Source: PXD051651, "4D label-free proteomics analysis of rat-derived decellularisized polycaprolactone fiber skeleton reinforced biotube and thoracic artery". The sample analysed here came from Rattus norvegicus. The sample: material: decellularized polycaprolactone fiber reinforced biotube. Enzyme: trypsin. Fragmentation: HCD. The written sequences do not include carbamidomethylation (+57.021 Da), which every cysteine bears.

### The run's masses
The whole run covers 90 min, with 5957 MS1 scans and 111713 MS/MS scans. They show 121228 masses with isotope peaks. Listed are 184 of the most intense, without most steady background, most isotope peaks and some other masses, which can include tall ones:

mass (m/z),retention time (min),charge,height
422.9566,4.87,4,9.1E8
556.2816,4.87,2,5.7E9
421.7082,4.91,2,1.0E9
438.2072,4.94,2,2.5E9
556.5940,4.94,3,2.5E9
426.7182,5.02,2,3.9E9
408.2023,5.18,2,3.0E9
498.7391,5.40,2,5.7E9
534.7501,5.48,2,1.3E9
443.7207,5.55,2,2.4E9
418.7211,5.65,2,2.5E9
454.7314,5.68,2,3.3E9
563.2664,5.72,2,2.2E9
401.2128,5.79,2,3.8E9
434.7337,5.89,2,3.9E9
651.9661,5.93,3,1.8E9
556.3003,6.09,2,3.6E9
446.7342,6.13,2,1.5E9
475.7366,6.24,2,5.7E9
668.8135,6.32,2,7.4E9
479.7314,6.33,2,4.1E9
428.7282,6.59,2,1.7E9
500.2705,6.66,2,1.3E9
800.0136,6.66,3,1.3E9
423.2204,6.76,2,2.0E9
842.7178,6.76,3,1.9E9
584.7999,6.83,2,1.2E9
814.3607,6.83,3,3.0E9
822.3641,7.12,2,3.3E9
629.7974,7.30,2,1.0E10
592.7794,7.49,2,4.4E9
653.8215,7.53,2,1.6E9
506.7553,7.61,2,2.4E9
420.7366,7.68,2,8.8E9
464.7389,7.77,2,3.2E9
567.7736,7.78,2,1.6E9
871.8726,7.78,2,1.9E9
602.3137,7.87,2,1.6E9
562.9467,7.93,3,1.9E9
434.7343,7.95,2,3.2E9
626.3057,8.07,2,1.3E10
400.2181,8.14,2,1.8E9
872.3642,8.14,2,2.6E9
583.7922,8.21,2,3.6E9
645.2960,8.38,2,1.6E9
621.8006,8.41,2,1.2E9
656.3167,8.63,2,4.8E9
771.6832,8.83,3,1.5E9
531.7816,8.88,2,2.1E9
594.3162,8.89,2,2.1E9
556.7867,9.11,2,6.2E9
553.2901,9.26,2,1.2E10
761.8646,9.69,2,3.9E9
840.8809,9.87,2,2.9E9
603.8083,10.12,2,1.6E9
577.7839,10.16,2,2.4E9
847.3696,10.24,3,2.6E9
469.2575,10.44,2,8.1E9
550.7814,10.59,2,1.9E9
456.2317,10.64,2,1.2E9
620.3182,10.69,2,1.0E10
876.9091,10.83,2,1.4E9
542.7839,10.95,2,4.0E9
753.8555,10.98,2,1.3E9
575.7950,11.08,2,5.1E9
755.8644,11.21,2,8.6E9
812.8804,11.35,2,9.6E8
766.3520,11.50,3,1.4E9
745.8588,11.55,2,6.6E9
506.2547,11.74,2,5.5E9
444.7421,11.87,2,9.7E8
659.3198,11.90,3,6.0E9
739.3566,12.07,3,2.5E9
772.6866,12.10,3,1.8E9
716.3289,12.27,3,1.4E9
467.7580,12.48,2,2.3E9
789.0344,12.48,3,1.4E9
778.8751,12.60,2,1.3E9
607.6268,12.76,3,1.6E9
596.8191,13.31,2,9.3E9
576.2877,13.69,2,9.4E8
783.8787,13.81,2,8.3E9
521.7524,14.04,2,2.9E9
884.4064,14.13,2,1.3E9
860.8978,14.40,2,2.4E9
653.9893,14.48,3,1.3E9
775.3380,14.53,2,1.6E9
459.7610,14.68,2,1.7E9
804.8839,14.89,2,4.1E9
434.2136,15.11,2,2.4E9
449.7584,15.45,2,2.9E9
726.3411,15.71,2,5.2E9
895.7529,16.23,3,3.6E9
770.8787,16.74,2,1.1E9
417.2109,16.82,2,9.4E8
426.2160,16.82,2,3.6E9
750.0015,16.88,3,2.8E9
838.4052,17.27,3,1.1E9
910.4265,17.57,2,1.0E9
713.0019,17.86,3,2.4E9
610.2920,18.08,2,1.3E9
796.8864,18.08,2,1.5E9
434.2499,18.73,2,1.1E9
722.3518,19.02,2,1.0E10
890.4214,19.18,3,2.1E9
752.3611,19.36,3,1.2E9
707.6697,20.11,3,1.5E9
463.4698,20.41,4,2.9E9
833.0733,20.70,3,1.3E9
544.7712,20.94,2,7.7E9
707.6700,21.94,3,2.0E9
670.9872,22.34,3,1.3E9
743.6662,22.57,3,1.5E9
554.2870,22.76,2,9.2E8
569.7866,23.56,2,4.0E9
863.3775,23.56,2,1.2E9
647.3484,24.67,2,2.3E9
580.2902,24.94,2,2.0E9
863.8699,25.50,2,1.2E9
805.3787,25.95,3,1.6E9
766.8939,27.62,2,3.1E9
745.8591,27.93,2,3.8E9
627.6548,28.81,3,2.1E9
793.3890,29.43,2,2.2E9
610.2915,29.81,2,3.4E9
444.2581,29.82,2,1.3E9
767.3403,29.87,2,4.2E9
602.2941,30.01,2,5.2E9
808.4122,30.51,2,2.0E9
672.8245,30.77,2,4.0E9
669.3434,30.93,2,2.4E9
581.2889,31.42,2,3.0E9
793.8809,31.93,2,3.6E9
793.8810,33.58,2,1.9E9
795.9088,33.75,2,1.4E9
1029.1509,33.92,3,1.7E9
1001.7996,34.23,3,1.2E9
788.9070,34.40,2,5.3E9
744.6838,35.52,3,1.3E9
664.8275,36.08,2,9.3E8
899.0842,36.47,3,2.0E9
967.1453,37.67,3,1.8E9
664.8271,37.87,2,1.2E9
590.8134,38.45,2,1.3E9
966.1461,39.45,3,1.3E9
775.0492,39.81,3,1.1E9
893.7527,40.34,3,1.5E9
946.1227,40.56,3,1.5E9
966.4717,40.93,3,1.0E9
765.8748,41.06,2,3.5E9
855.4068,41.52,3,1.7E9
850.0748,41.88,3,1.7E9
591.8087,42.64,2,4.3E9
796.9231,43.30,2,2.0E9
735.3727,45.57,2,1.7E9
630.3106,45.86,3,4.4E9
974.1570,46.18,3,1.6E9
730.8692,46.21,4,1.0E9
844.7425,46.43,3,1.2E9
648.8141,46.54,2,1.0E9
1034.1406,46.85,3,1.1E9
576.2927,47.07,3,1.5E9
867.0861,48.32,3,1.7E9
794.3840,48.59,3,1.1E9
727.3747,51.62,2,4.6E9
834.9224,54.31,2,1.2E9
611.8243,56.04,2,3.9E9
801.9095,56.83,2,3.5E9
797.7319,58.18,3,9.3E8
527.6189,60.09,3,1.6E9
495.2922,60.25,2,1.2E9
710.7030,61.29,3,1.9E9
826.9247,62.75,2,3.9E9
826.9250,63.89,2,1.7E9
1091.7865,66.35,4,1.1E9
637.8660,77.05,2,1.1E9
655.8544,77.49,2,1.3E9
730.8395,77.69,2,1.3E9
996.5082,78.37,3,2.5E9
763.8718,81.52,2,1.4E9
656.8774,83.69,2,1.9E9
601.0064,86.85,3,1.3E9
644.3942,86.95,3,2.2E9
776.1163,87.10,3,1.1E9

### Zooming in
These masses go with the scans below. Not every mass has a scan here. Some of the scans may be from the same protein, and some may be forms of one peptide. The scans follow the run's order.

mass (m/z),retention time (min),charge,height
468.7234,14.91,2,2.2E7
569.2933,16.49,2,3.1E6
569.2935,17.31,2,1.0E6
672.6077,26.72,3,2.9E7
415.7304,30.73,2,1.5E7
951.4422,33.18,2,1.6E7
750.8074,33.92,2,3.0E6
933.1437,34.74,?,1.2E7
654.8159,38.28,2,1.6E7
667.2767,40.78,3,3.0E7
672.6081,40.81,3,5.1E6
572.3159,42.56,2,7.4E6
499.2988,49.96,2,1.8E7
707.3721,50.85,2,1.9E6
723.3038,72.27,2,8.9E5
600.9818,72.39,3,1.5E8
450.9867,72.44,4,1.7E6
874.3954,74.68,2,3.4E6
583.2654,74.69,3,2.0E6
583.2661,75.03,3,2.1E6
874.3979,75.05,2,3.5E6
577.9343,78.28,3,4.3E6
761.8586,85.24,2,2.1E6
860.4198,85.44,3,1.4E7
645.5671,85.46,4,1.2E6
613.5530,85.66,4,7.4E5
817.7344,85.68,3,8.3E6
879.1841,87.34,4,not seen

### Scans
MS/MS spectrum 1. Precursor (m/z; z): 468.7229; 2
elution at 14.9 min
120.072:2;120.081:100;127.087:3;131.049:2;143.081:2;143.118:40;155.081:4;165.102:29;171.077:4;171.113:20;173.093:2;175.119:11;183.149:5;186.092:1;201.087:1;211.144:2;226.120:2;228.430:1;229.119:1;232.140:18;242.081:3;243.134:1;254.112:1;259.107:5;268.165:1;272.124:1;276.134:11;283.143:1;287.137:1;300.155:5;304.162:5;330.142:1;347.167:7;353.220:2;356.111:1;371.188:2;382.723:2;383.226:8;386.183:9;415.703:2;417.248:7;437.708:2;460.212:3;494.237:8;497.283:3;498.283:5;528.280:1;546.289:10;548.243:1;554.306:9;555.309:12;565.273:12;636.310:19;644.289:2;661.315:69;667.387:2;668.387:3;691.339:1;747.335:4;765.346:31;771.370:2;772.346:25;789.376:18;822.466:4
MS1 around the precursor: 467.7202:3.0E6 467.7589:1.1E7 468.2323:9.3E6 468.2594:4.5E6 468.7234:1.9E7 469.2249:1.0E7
Putative peptide: FQDELER (confidence 0.99)
Protein: Integrin subunit alpha D (Itgam, A0A0G2K4L8)
Annotation:
y1	175.119
y2	304.162
y3	417.248
y4	546.289
y5	661.315
y6	789.376
b2	276.134
y2-NH3	287.137
y4-H2O	528.280
y5-NH3	644.289
y6-H2O	771.370
y6-NH3	772.346
y6-H2O^2	386.183
b2-NH3	259.107
prec-NH3^2	460.212
int. EL	243.134
imm. F	120.081

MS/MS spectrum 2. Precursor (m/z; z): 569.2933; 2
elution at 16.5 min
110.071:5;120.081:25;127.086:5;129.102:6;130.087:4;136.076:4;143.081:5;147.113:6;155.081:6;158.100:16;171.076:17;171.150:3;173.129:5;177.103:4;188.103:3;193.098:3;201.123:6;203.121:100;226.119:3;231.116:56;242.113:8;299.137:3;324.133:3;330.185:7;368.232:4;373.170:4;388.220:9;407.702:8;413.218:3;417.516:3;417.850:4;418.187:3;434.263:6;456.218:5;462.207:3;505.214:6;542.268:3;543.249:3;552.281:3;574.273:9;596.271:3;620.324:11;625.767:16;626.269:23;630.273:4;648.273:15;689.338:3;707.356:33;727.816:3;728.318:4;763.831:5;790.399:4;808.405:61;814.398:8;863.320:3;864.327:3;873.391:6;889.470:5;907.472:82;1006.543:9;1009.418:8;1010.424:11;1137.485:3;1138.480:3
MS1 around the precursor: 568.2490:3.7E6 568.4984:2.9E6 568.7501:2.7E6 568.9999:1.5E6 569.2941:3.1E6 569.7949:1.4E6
Putative peptide: MVVTSGESSIK (confidence 0.99)
Protein: Integrin subunit alpha D (Itgam, A0A0G2K4L8)
Annotation:
y1	147.113
y4	434.263
y6	620.324
y7	707.356
y8	808.405
y9	907.472
y10	1006.543
b2	231.116
b3	330.185
y1-H2O	129.102
y1-NH3	130.087
y8-H2O	790.399
y9-H2O	889.470
b4-H2O	413.218
a2	203.121
int. VT-CO	173.129
int. VT	201.123

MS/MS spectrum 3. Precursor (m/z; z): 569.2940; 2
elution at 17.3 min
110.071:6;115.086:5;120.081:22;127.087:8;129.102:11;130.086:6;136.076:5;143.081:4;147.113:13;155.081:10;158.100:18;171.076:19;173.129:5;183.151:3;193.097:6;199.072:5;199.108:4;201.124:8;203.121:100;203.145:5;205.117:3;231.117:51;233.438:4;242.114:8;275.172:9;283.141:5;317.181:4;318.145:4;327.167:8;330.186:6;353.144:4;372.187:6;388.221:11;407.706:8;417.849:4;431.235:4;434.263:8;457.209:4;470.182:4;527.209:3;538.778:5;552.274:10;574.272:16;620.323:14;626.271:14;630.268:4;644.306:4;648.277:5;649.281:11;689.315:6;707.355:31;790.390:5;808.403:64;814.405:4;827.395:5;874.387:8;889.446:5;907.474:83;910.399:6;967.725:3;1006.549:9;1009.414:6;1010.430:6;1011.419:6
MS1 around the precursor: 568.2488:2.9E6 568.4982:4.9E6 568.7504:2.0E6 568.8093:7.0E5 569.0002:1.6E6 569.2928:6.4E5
Same precursor as scan 2. Shared peaks include that scan's b3, y1, y4, y6, y7, y8, y9 and y10.
Putative peptide: MVVTSGESSIK (confidence 0.99)
Protein: Integrin subunit alpha D (Itgam, A0A0G2K4L8)
Annotation:
y1	147.113
y4	434.263
y6	620.323
y7	707.355
y8	808.403
y9	907.474
y10	1006.549
b2	231.117
b3	330.186
b4	431.235
y1-H2O	129.102
y1-NH3	130.086
y8-H2O	790.390
a2	203.121
int. VT-CO	173.129
int. VT	201.124

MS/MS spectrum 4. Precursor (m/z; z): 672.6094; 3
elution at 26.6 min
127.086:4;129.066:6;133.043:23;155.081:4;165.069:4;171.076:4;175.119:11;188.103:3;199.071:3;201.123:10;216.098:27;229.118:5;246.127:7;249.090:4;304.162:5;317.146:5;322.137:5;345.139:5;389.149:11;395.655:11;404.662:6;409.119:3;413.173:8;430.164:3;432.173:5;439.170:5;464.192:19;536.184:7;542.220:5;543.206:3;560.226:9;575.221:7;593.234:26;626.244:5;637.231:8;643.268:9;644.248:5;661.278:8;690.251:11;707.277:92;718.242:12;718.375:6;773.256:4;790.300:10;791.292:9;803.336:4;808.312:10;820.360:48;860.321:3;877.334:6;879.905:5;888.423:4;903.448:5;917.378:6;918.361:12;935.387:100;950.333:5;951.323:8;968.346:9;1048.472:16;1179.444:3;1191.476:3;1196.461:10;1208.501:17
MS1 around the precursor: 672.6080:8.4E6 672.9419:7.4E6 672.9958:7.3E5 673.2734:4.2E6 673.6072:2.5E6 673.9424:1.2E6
Putative peptide: TNTDQTM[Oxidation]CLDINECER (confidence 0.75); or none of these (confidence 0.25)
Annotation:
y1	175.119
y2	304.162
y3	464.192
y4	593.234
y5	707.277
y6	820.360
y7	935.387
y8	1048.472
y9	1208.501
b2	216.098
b3	317.146
b4	432.173
b5	560.226
b6	661.278
b7	808.312
b8	968.346
b10	1196.461
y4-H2O	575.221
y5-NH3	690.251
y5-H2O^2	345.139
y6-NH3	803.336
y7-H2O	917.378
y7-NH3	918.361
y9-NH3	1191.476
b2-NH3	199.071
b5-H2O	542.220
b5-NH3	543.206
b6-H2O	643.268
b6-NH3	644.248
b7-H2O	790.300
b7-NH3	791.292
b8-H2O	950.333
b8-NH3	951.323
a2	188.103
int. LD-CO	201.123
int. LD	229.118
int. TM[Oxidation]	249.090
int. CLD	389.149
int. TM[Oxidation]C	409.119
int. M[Oxidation]CLD	536.184
imm. C(cam)	133.043

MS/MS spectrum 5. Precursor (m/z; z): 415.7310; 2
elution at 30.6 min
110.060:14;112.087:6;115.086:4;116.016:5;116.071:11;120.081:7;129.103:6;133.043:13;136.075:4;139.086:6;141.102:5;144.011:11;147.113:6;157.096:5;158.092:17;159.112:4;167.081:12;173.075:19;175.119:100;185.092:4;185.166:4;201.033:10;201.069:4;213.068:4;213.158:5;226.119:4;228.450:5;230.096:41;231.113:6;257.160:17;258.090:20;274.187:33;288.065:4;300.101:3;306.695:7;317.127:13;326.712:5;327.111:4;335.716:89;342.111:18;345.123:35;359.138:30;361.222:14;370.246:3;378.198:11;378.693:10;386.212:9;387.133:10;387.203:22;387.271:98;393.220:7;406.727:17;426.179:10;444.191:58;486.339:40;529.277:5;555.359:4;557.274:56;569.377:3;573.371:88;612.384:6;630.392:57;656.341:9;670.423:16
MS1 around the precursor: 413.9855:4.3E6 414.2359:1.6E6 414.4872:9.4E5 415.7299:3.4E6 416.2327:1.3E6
Putative peptide: M[Oxidation]APQLVR (confidence 0.25); or none of these (confidence 0.75)
Protein: Replication protein A2 (Rpa2, A0ABK0L8I5), if the peptide is right
Annotation:
y1	175.119
y2	274.187
y3	387.271
y5	612.384
y5^2	306.695
b4	444.191
b5	557.274
b6	656.341
y1-NH3	158.092
y2-NH3	257.160
y3-NH3	370.246
b2-H2O	201.069
b4-H2O	426.179
a5	529.277
prec-H2O^2	406.727
imm. R-NH3	112.087

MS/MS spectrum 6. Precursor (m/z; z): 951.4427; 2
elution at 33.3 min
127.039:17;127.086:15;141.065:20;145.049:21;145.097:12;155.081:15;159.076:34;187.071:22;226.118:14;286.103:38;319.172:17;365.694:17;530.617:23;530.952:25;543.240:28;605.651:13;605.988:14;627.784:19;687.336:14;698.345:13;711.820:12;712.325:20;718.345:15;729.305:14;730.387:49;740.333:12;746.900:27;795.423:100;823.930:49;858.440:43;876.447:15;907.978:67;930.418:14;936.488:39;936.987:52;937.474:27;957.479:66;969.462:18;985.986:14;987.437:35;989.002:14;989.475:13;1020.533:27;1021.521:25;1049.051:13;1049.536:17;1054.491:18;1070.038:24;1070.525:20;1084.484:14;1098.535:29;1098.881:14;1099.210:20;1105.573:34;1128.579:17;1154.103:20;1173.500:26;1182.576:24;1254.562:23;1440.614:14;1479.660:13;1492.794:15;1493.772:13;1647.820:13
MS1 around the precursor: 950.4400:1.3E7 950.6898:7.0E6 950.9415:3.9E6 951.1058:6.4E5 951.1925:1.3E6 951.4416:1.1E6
Putative peptide: unknown

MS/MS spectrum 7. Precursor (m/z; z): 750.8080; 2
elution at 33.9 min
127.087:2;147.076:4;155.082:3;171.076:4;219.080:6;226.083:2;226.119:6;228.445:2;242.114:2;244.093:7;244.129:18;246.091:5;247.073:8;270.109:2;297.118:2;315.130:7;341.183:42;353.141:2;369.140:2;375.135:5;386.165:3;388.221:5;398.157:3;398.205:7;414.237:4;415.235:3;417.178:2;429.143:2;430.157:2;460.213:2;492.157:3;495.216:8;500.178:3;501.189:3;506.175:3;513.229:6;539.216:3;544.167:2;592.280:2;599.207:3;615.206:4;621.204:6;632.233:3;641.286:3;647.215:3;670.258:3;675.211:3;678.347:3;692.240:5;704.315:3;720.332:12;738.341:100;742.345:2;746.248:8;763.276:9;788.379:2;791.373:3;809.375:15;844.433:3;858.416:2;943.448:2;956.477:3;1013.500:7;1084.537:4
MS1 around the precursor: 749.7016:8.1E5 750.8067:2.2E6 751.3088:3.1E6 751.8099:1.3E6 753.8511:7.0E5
Putative peptide: DMMNEAAPQDGPPQ (confidence 0.99)
Protein: Integrin subunit alpha D (Itgam, A0A0G2K4L8)
Annotation:
y1	147.076
y2	244.129
y3	341.183
y4	398.205
y5	513.229
y6	641.286
y7	738.341
y8	809.375
b2	247.073
b4	492.157
b5	621.204
b6	692.240
b7	763.276
y2-H2O	226.119
y5-H2O	495.216
y7-H2O	720.332
y8-H2O	791.373
b6-NH3	675.211
b7-NH3	746.248
a2	219.080
int. GP-CO	127.087
int. GP	155.082
int. NE-H2O	226.083
int. NE	244.093
int. MN	246.091
int. DGP	270.109
int. NEA-H2O	297.118
int. NEA	315.130
int. MNE	375.135
int. NEAA	386.165
int. MMNE	506.175

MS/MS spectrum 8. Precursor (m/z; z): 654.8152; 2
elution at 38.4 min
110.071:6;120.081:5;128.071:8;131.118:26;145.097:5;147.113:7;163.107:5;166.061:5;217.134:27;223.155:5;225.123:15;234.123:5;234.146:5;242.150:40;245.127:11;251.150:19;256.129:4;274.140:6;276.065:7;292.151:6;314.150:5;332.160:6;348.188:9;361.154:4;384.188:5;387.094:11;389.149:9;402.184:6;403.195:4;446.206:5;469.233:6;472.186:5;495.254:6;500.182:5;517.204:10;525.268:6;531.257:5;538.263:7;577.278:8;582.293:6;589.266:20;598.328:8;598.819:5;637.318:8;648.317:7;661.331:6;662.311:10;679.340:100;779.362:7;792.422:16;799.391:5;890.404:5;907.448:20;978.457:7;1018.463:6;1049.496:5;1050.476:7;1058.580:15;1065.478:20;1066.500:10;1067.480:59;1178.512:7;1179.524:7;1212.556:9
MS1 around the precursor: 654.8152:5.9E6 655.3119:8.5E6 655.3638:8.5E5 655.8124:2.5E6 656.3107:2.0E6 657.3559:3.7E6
Putative peptide: IQCDIPSFNSK (confidence 0.99)
Protein: Integrin subunit alpha D (Itgam, A0A0G2K4L8)
Annotation:
y1	147.113
y2	234.146
y3	348.188
y4	495.254
y5	582.293
y6	679.340
y7	792.422
y8	907.448
y9	1067.480
b2	242.150
b3	402.184
b4	517.204
y6-H2O	661.331
y6-NH3	662.311
y10-NH3	1178.512
y10-H2O^2	589.266
b2-NH3	225.123
b4-NH3	500.182
int. CD	276.065
int. PSF-H2O	314.150
int. PSF	332.160
int. CDI	389.149
int. PSFN	446.206
imm. F	120.081
y10-NH3 iso1	1179.524

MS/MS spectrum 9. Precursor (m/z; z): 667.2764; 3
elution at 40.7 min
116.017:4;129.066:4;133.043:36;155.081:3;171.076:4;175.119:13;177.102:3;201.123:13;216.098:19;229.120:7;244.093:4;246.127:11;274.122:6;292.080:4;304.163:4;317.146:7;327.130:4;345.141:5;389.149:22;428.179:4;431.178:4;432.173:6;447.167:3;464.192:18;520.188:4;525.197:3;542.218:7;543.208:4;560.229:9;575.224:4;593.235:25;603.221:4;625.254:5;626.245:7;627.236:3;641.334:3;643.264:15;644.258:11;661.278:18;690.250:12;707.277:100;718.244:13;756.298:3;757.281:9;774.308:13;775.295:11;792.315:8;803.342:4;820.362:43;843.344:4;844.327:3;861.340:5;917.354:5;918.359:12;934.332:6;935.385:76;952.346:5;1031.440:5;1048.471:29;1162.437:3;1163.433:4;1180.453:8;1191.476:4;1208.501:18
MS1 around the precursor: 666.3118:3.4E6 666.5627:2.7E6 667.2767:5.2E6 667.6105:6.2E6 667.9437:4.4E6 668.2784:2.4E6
Putative peptide: TNTDQTMCLDINECER (confidence 0.75); or none of these (confidence 0.25)
Annotation:
y1	175.119
y2	304.163
y3	464.192
y4	593.235
y5	707.277
y6	820.362
y7	935.385
y8	1048.471
y9	1208.501
b2	216.098
b3	317.146
b4	432.173
b5	560.229
b6	661.278
b7	792.315
b8	952.346
b10	1180.453
y3-NH3	447.167
y4-H2O	575.224
y5-NH3	690.250
y5-H2O^2	345.141
y6-NH3	803.342
y7-NH3	918.359
y8-NH3	1031.440
y9-NH3	1191.476
b5-H2O	542.218
b5-NH3	543.208
b6-H2O	643.264
b6-NH3	644.258
b7-H2O	774.308
b7-NH3	775.295
b8-H2O	934.332
b10-NH3	1163.433
int. LD-CO	201.123
int. LD	229.120
int. DQ	244.093
int. CL-CO	246.127
int. CL	274.122
int. MC	292.080
int. CLD	389.149
int. MCLD	520.188
imm. C(cam)	133.043

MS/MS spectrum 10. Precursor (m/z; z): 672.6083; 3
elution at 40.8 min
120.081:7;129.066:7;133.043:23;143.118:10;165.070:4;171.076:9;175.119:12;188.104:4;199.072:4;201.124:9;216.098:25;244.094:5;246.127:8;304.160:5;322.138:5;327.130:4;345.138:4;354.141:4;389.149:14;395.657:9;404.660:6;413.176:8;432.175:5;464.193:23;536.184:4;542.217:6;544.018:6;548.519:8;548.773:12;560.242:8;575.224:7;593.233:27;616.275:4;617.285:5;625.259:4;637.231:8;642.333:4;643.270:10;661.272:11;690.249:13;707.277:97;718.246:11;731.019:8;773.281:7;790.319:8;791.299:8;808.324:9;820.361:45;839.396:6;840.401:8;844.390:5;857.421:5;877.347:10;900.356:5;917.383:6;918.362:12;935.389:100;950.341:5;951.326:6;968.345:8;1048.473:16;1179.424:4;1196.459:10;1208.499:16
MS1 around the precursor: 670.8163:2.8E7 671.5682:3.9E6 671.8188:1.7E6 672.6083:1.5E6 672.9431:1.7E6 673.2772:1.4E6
Putative peptide: TNTDQTM[Oxidation]CLDINECER (confidence 0.75); or none of these (confidence 0.25)
Annotation:
y1	175.119
y2	304.160
y3	464.193
y4	593.233
y5	707.277
y5^2	354.141
y6	820.361
y7	935.389
y8	1048.473
y9	1208.499
b2	216.098
b4	432.175
b6	661.272
b7	808.324
b8	968.345
b10	1196.459
y4-H2O	575.224
y5-NH3	690.249
y5-H2O^2	345.138
y7-H2O	917.383
y7-NH3	918.362
b2-NH3	199.072
b5-H2O	542.217
b6-H2O	643.270
b7-NH3	791.299
b8-H2O	950.341
b8-NH3	951.326
b10-NH3	1179.424
a2	188.104
int. DQ	244.094
int. CLD	389.149
int. M[Oxidation]CLD	536.184
imm. C(cam)	133.043

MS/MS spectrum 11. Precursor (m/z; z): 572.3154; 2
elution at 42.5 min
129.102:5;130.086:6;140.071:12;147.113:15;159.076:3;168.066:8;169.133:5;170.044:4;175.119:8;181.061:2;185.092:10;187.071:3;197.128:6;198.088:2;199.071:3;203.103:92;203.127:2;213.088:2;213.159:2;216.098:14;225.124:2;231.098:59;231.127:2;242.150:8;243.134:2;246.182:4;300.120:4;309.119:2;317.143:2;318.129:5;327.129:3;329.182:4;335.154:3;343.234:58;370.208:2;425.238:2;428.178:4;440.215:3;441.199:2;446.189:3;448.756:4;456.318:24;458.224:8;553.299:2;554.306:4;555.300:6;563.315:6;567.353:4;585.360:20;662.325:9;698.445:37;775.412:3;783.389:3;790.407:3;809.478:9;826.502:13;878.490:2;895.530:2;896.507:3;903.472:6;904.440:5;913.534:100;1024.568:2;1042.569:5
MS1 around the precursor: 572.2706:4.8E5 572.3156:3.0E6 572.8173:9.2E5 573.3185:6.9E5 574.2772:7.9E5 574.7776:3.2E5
Putative peptide: TESQLELPVK (confidence 0.99)
Protein: Integrin subunit alpha D (Itgam, A0A0G2K4L8)
Annotation:
y1	147.113
y2	246.182
y3	343.234
y4	456.318
y5	585.360
y6	698.445
y7	826.502
y8	913.534
y9	1042.569
b2	231.098
b3	318.129
b4	446.189
y1-H2O	129.102
y1-NH3	130.086
y5-H2O	567.353
y7-NH3	809.478
y8-H2O	895.530
y8-NH3	896.507
y8-NH3^2	448.756
y9-H2O	1024.568
b2-H2O	213.088
b3-H2O	300.120
b4-H2O	428.178
b7-H2O	783.389
a2	203.103
prec-H2O^2	563.315
int. PV-CO	169.133
int. PV	197.128
int. SQ-H2O	198.088
int. SQ	216.098
int. LE-H2O	225.124
int. QL	242.150
int. LE	243.134
int. SQL	329.182
int. ESQL	458.224

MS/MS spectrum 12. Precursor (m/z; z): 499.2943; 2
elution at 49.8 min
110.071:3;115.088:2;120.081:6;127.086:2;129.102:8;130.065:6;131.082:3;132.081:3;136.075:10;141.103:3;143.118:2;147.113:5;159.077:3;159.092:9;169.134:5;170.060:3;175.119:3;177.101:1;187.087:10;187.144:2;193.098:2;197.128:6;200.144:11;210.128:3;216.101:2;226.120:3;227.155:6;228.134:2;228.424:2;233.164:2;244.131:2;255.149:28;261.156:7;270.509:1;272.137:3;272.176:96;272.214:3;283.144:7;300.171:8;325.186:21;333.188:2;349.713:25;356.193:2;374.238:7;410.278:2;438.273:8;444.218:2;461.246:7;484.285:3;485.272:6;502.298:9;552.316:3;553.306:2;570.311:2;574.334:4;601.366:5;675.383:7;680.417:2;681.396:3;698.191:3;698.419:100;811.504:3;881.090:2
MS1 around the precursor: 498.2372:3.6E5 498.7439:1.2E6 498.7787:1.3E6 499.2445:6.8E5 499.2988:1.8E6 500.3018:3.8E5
Putative peptide: WIPVQINK (confidence 0.99)
Protein: Integrin subunit alpha D (Itgam, A0A0G2K4L8)
Annotation:
y1	147.113
y2	261.156
y3	374.238
y4	502.298
y5	601.366
y6	698.419
y6^2	349.713
y7	811.504
b2	300.171
y1-H2O	129.102
y2-NH3	244.131
y4-H2O	484.285
y4-NH3	485.272
y6-NH3	681.396
a2	272.176
int. PV-CO	169.134
int. PV	197.128
int. VQ	228.134
int. PVQ	325.186
int. QIN	356.193
int. IPVQ	438.273
int. PVQIN	552.316
imm. W	159.092

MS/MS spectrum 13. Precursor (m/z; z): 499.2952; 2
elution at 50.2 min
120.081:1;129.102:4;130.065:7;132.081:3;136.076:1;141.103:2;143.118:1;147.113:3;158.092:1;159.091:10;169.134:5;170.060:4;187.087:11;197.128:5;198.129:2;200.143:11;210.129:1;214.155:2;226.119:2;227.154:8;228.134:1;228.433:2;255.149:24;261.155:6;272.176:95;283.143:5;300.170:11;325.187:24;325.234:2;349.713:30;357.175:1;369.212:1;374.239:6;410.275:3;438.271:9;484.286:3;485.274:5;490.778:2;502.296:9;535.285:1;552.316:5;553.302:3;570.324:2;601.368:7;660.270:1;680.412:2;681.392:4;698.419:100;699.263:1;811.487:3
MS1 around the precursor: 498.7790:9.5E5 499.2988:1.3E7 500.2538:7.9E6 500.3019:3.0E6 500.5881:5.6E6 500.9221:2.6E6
The same precursor as scan 12 and at about the same time. Shared peaks include scan 12's b2, y1, y2, y3, y4, y5, y6 and y6^2.
Putative peptide: WIPVQINK (confidence 0.99)
Protein: Integrin subunit alpha D (Itgam, A0A0G2K4L8)
Annotation:
y1	147.113
y2	261.155
y3	374.239
y4	502.296
y5	601.368
y6	698.419
y6^2	349.713
b2	300.170
y1-H2O	129.102
y4-H2O	484.286
y4-NH3	485.274
y6-NH3	681.392
a2	272.176
prec-NH3^2	490.778
int. PV-CO	169.134
int. PV	197.128
int. VQ	228.134
int. PVQ	325.187
int. IPVQ	438.271
int. PVQIN	552.316
imm. W	159.091
int. PV iso1	198.129

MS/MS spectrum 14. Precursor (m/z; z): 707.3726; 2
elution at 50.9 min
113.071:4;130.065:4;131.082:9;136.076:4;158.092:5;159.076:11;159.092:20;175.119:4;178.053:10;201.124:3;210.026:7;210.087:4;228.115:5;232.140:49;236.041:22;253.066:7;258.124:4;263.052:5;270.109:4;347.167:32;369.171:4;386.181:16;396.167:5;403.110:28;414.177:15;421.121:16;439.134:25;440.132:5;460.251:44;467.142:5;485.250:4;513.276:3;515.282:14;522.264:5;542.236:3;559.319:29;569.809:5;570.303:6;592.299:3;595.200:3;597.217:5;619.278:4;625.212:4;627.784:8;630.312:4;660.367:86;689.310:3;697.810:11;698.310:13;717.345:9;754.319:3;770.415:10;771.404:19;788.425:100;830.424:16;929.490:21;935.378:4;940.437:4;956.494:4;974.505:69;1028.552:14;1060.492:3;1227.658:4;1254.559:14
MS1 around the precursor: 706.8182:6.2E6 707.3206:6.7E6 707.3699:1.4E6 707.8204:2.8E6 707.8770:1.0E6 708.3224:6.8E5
Putative peptide: WAQVVLSDPEAAK (confidence 0.99)
Protein: Glucosylceramidase (Gba1, B2RYC9)
Annotation:
y5	515.282
y6	630.312
y7	717.345
y8	830.424
y9	929.490
y10	1028.552
y12	1227.658
b2	258.124
b3	386.181
b4	485.250
y2-NH3	201.124
y11-H2O^2	569.809
y11-NH3^2	570.303
imm. W	159.092

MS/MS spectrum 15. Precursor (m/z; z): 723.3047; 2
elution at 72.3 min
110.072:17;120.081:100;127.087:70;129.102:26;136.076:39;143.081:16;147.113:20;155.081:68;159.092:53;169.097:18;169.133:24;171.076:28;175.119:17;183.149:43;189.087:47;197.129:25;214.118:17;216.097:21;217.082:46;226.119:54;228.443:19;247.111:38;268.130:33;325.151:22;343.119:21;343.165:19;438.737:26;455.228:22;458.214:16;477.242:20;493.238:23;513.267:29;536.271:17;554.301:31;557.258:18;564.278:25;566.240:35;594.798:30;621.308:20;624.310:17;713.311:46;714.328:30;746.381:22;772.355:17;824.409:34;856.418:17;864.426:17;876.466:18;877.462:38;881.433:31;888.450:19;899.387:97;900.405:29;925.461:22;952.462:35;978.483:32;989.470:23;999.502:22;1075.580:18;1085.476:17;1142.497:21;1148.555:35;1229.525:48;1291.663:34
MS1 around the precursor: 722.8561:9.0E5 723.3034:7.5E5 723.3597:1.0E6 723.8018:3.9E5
Putative peptide: SESGWWFCQMK (confidence 0.99)
Protein: Neutrophil cytosolic factor 1 (Ncf1, F1M707)
Annotation:
y1	147.113
y4	566.240
y5	713.311
y6	899.387
y7	1085.476
y8	1142.497
y9	1229.525
b2	217.082
y1-H2O	129.102
a2	189.087
imm. F	120.081
imm. W	159.092

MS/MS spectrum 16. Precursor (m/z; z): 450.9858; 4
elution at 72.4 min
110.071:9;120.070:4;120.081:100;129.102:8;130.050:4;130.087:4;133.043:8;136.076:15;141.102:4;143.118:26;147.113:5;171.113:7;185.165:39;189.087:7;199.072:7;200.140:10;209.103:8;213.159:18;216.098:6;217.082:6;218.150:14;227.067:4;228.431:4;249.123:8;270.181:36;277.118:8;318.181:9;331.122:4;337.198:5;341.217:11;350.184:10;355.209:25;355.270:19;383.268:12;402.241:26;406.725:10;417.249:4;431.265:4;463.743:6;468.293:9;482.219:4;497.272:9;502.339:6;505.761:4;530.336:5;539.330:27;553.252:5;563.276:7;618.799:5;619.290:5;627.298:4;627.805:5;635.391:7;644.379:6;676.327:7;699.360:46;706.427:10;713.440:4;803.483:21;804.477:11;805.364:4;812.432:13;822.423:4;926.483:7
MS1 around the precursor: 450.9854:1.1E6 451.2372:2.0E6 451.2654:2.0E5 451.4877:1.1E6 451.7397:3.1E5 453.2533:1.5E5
Putative peptide: LVGLFEDTNLCAIHAK (confidence 0.99)
Protein: Histone H3.1 (Q6LED0) (or a close relative)
Annotation:
y1	147.113
y2	218.150
y3	355.209
y4	468.293
y5	539.330
y6	699.360
y6^2	350.184
y7^2	406.725
y8	926.483
y8^2	463.743
b2	213.159
b3	270.181
b4	383.268
b5	530.336
y1-H2O	129.102
y1-NH3	130.087
y2-H2O	200.140
y3-H2O	337.198
y9-NH3^2	505.761
y11-H2O^2	627.298
a2	185.165
a4	355.270
a5	502.339
int. GL-CO	143.118
int. GL	171.113
int. DT-CO	189.087
int. DT-H2O	199.072
int. HA	209.103
int. TN	216.098
int. DT	217.082
int. FE-CO	249.123
int. FE	277.118
int. GLF	318.181
int. DTN	331.122
int. VGLF	417.249
int. CAIH	482.219
imm. H	110.071
imm. F	120.081
imm. C(cam)	133.043
y11-H2O^2 iso1	627.805

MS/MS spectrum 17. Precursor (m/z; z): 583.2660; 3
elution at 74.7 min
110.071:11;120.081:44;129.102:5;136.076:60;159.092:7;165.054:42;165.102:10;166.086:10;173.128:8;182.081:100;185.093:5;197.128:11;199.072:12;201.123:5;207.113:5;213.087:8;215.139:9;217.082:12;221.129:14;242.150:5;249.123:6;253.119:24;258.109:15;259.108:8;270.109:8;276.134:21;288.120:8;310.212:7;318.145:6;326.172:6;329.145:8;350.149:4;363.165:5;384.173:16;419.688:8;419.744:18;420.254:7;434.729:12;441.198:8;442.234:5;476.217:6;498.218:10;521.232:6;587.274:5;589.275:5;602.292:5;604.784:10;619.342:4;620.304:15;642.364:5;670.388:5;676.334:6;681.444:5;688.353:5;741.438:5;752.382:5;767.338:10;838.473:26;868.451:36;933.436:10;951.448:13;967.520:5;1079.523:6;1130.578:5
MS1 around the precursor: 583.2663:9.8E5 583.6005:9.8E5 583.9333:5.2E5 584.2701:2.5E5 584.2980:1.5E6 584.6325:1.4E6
Putative peptide: FQSSAVM[Oxidation]ALQEASEAY (confidence 0.99)
Protein: a variant or close relative of Histone H3.1 (Q6LED0)
Annotation:
y1	182.081
y2	253.119
b2	276.134
b3	363.165
b5	521.232
b6	620.304
b7	767.338
b10	1079.523
b2-NH3	259.108
b6-H2O	602.292
int. SE-H2O	199.072
int. SE	217.082
int. LQ	242.150
int. QE	258.109
int. EAS-H2O	270.109
int. EAS	288.120
int. AVM[Oxidation]	318.145
int. QEA	329.145
imm. F	120.081
imm. Y	136.076

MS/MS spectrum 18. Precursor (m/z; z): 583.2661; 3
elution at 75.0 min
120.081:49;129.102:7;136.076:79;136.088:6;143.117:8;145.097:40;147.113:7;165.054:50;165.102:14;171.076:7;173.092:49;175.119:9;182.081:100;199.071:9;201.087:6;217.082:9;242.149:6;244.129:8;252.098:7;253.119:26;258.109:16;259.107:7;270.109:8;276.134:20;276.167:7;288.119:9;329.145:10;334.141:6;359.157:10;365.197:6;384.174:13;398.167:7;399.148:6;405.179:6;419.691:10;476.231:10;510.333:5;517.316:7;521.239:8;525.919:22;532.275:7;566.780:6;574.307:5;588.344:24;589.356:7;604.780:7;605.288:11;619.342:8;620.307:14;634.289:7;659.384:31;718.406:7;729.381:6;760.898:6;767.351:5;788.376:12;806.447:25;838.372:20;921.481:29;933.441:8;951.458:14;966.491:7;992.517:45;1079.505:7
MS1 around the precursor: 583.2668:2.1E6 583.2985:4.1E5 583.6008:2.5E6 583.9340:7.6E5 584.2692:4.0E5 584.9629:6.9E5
The same precursor as scan 17 and at about the same time. Recurring here: that scan's b2, b5, b6, b7, b10, y1 and y2.
Putative peptide: FQSSAVM[Oxidation]ALQEASEAY (confidence 0.99)
Protein: a variant or close relative of Histone H3.1 (Q6LED0)
Annotation:
y1	182.081
y2	253.119
b2	276.134
b5	521.239
b6	620.307
b7	767.351
b8	838.372
b9	951.458
b10	1079.505
b2-NH3	259.107
b9-H2O	933.441
int. EAS-H2O	270.109
int. EAS	288.119
int. QEA	329.145
int. ASEA	359.157
int. SAVM[Oxidation]	405.179
imm. F	120.081
imm. Y	136.076

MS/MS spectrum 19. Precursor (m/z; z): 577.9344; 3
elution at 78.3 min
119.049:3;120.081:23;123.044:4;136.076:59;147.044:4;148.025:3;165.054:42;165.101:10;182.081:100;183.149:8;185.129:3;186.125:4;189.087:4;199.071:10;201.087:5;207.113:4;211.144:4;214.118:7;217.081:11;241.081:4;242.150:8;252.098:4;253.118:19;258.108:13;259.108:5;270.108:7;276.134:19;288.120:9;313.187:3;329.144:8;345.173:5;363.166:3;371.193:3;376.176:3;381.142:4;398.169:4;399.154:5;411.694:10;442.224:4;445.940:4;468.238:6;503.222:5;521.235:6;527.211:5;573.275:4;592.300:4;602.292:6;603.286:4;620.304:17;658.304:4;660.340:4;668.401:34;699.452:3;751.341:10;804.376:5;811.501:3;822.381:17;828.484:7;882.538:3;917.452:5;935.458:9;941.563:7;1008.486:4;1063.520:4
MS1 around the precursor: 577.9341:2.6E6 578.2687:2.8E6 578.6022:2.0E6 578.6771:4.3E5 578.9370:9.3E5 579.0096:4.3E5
Relative to scan 17, this peptide measures about 15.99 Da lighter. Recurring here: scan 17's b2, b3, b5, b6, y1 and y2. Shifted by that mass: that scan's b7 to 751.341, b10 to 1063.520.
Putative peptide: FQSSAVMALQEASEAY (confidence 0.99)
Protein: a variant or close relative of Histone H3.1 (Q6LED0)
Annotation:
y1	182.081
y2	253.118
b2	276.134
b3	363.166
b5	521.235
b6	620.304
b7	751.341
b8	822.381
b9	935.458
b10	1063.520
b2-NH3	259.108
b5-H2O	503.222
b6-H2O	602.292
b8-H2O	804.376
b9-H2O	917.452
int. AL	185.129
int. SE-CO	189.087
int. SE-H2O	199.071
int. EA	201.087
int. SE	217.081
int. LQ	242.150
int. QE	258.108
int. EAS-H2O	270.108
int. EAS	288.120
int. ALQ	313.187
int. QEA	329.144
int. LQE	371.193
imm. F	120.081
imm. Y	136.076

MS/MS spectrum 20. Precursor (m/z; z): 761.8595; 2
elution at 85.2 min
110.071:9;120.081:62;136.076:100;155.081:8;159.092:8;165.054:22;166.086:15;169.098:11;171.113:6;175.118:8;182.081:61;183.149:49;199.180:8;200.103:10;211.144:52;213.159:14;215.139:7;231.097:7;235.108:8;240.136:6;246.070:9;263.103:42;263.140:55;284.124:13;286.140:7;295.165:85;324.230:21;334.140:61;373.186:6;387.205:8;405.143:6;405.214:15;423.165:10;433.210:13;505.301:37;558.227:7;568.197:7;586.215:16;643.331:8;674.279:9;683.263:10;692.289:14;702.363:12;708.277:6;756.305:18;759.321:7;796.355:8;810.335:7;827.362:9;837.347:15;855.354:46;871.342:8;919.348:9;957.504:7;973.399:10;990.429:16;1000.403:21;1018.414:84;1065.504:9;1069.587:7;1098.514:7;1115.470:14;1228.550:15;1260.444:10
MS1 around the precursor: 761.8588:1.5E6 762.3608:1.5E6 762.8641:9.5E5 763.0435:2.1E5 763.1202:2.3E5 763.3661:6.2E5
Putative peptide: FDAVSGDYYPIIY (confidence 0.99)
Protein: CLPTM1 regulator of GABA type A receptor forward trafficking (Clptm1, A0ABK0M049)
Annotation:
y1	182.081
y2	295.165
y4	505.301
b2	263.103
b3	334.140
b4	433.210
b7	692.289
b8	855.354
b9	1018.414
b10	1115.470
b11	1228.550
b7-H2O	674.279
b8-H2O	837.347
b9-H2O	1000.403
a2	235.108
a4	405.214
a8	827.362
int. AV	171.113
int. PI-CO	183.149
int. PI	211.144
int. DAV	286.140
int. PII	324.230
imm. F	120.081
imm. Y	136.076

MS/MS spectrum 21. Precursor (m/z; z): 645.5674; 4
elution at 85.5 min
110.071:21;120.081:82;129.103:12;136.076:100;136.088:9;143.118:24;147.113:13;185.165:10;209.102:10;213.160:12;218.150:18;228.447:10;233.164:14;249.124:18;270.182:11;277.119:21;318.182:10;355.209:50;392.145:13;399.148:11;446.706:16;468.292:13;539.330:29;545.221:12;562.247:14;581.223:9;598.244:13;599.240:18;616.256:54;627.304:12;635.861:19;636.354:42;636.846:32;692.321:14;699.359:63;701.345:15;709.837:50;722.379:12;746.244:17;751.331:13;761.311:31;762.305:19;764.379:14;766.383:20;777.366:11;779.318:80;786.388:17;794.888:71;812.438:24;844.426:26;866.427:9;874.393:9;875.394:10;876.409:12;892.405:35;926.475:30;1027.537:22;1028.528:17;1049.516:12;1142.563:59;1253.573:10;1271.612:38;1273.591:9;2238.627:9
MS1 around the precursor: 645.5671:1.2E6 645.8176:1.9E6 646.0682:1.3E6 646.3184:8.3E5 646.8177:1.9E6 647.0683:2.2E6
Compared with scan 16, the neutral mass is about 778.33 Da heavier. The peaks in common include that scan's y1, y2, y3, y4, y5 and y6.
Putative peptide: QEASEAYLVGLFEDTNLCAIHAK (confidence 0.99)
Protein: a variant or close relative of Histone H3.1 (Q6LED0)
Annotation:
y1	147.113
y2	218.150
y3	355.209
y4	468.292
y5	539.330
y6	699.359
y7	812.438
y9	1027.537
y10	1142.563
y11	1271.612
y12^2	709.837
y13^2	766.383
y14^2	794.888
y15^2	844.426
b5	545.221
b6	616.256
b7	779.318
b8	892.405
y1-H2O	129.103
y11-H2O^2	627.304
y14-NH3^2	786.388
b4-NH3	399.148
b6-H2O	598.244
b7-H2O	761.311
b8-H2O	874.393
int. LV-CO	185.165
int. HA	209.102
int. LV	213.160
int. FE-CO	249.124
int. LVG	270.182
int. FE	277.119
int. GLF	318.182
int. FED	392.145
imm. H	110.071
imm. F	120.081
imm. Y	136.076
b8-H2O iso1	875.394

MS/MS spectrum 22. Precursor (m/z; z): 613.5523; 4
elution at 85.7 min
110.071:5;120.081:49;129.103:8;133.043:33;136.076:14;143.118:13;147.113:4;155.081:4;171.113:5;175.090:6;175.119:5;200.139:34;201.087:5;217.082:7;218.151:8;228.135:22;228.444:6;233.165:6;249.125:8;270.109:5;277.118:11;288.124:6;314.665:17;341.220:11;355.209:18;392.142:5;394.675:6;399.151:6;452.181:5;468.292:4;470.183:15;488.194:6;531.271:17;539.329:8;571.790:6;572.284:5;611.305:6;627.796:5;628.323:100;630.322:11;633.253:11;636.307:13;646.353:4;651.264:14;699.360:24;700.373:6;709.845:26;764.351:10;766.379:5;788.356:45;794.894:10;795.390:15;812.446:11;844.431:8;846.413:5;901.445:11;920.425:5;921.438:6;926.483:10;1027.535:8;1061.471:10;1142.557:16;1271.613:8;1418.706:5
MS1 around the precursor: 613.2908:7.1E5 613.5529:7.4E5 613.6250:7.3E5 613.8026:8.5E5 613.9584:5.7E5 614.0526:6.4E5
Against scan 21, the neutral mass is about 128.06 Da lighter. Shared peaks include that scan's y7, y9, y10, y11, y12^2, y13^2, y14^2 and y15^2. Moved by the same mass: scan 21's b6 to 488.194 (b5 here), b7 to 651.264 (b6 here), b8 to 764.351 (b7 here).
Putative peptide: EASEAYLVGLFEDTNLCAIHAK (confidence 0.99)
Protein: a variant or close relative of Histone H3.1 (Q6LED0)
Annotation:
y1	147.113
y2	218.151
y3	355.209
y4	468.292
y5	539.329
y6	699.360
y7	812.446
y8	926.483
y9	1027.535
y10	1142.557
y10^2	571.790
y11	1271.613
y11^2	636.307
y12^2	709.845
y13^2	766.379
y14^2	794.894
y15^2	844.431
b2	201.087
b3	288.124
b5	488.194
b6	651.264
b7	764.351
b9	920.425
y1-H2O	129.103
y2-H2O	200.139
y11-NH3^2	627.796
b3-H2O	270.109
b4-H2O	399.151
b5-H2O	470.183
b6-H2O	633.253
int. GL-CO	143.118
int. GL	171.113
int. SE	217.082
int. NL	228.135
int. FE-CO	249.125
int. FE	277.118
imm. H	110.071
imm. F	120.081
imm. C(cam)	133.043
imm. Y	136.076
y14^2 iso1	795.390

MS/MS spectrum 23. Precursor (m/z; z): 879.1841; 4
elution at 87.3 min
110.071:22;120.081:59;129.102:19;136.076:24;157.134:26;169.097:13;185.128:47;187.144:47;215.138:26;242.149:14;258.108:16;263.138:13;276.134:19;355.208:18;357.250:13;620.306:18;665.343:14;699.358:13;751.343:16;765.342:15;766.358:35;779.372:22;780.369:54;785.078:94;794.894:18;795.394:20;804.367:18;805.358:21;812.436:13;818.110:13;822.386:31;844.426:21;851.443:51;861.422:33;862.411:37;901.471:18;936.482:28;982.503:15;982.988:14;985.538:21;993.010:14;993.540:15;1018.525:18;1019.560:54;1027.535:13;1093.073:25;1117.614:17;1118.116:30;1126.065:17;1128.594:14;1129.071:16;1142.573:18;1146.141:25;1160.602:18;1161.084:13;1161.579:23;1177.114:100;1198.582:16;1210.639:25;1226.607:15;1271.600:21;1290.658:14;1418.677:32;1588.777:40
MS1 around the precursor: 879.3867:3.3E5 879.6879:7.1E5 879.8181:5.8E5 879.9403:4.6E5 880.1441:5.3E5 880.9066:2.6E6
Relative to scan 21, the neutral mass is about 934.47 Da heavier. The peaks in common include scan 21's y3, y6, y7, y9, y10, y11, y14^2 and y15^2.
Putative peptide: FQSSAVMALQEASEAYLVGLFEDTNLCAIHAK (confidence 0.99)
Protein: a variant or close relative of Histone H3.1 (Q6LED0)
Annotation:
y3	355.208
y6	699.358
y7	812.436
y9	1027.535
y10	1142.573
y11	1271.600
y12	1418.677
y14	1588.777
y14^2	794.894
y15^2	844.426
y17^2	982.503
y20^2	1126.065
y21^2	1161.579
b2	276.134
b6	620.306
b7	751.343
b8	822.386
y1-H2O	129.102
b8-H2O	804.367
b8-NH3	805.358
imm. H	110.071
imm. F	120.081
imm. Y	136.076
y14^2 iso1	795.394

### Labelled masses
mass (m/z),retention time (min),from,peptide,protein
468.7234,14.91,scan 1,FQDELER,Itgam
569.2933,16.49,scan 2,MVVTSGESSIK,Itgam
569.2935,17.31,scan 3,MVVTSGESSIK,Itgam
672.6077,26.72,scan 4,TNTDQTM[Oxidation]CLDINECER (uncertain),-
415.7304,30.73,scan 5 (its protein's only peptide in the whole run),M[Oxidation]APQLVR (only a guess),"Rpa2, if the peptide is right (rests on one peptide)"
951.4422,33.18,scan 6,unlabelled,-
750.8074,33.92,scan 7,DMMNEAAPQDGPPQ,Itgam
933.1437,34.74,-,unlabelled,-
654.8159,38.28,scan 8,IQCDIPSFNSK,Itgam
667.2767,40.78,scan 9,TNTDQTMCLDINECER (uncertain),-
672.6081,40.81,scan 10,TNTDQTM[Oxidation]CLDINECER (uncertain),-
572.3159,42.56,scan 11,TESQLELPVK,Itgam
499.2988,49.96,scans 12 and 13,WIPVQINK,Itgam
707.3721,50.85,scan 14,WAQVVLSDPEAAK,Gba1
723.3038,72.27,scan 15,SESGWWFCQMK,Ncf1
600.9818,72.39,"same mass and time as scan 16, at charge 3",LVGLFEDTNLCAIHAK,Histone H3.1 (Q6LED0) (or a close relative)
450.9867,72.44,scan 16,LVGLFEDTNLCAIHAK,Histone H3.1 (Q6LED0) (or a close relative)
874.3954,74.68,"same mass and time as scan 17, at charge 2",FQSSAVM[Oxidation]ALQEASEAY,a variant or close relative of Histone H3.1 (Q6LED0)
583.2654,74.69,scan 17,FQSSAVM[Oxidation]ALQEASEAY,a variant or close relative of Histone H3.1 (Q6LED0)
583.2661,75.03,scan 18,FQSSAVM[Oxidation]ALQEASEAY,a variant or close relative of Histone H3.1 (Q6LED0)
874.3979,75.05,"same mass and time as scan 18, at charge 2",FQSSAVM[Oxidation]ALQEASEAY,a variant or close relative of Histone H3.1 (Q6LED0)
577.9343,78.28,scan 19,FQSSAVMALQEASEAY,a variant or close relative of Histone H3.1 (Q6LED0)
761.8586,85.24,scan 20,FDAVSGDYYPIIY,Clptm1
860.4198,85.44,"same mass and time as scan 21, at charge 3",QEASEAYLVGLFEDTNLCAIHAK,a variant or close relative of Histone H3.1 (Q6LED0)
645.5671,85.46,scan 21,QEASEAYLVGLFEDTNLCAIHAK,a variant or close relative of Histone H3.1 (Q6LED0)
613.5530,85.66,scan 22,EASEAYLVGLFEDTNLCAIHAK,a variant or close relative of Histone H3.1 (Q6LED0)
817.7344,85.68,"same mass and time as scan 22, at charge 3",EASEAYLVGLFEDTNLCAIHAK,a variant or close relative of Histone H3.1 (Q6LED0)
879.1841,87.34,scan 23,FQSSAVMALQEASEAYLVGLFEDTNLCAIHAK,a variant or close relative of Histone H3.1 (Q6LED0)

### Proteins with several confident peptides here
- Scans 1, 2, 3, 7, 8, 11, 12 and 13: 6 peptides of Integrin subunit alpha D (Itgam, A0A0G2K4L8). These scans cover residues 913-922, 927-937, 972-979, 1010-1016, 1030-1040 and 1139-1152 of its 1152 residues.
- Scans 16, 17, 18, 19, 21, 22 and 23: 5 peptides of Histone H3.1 (Q6LED0) or of its close relatives.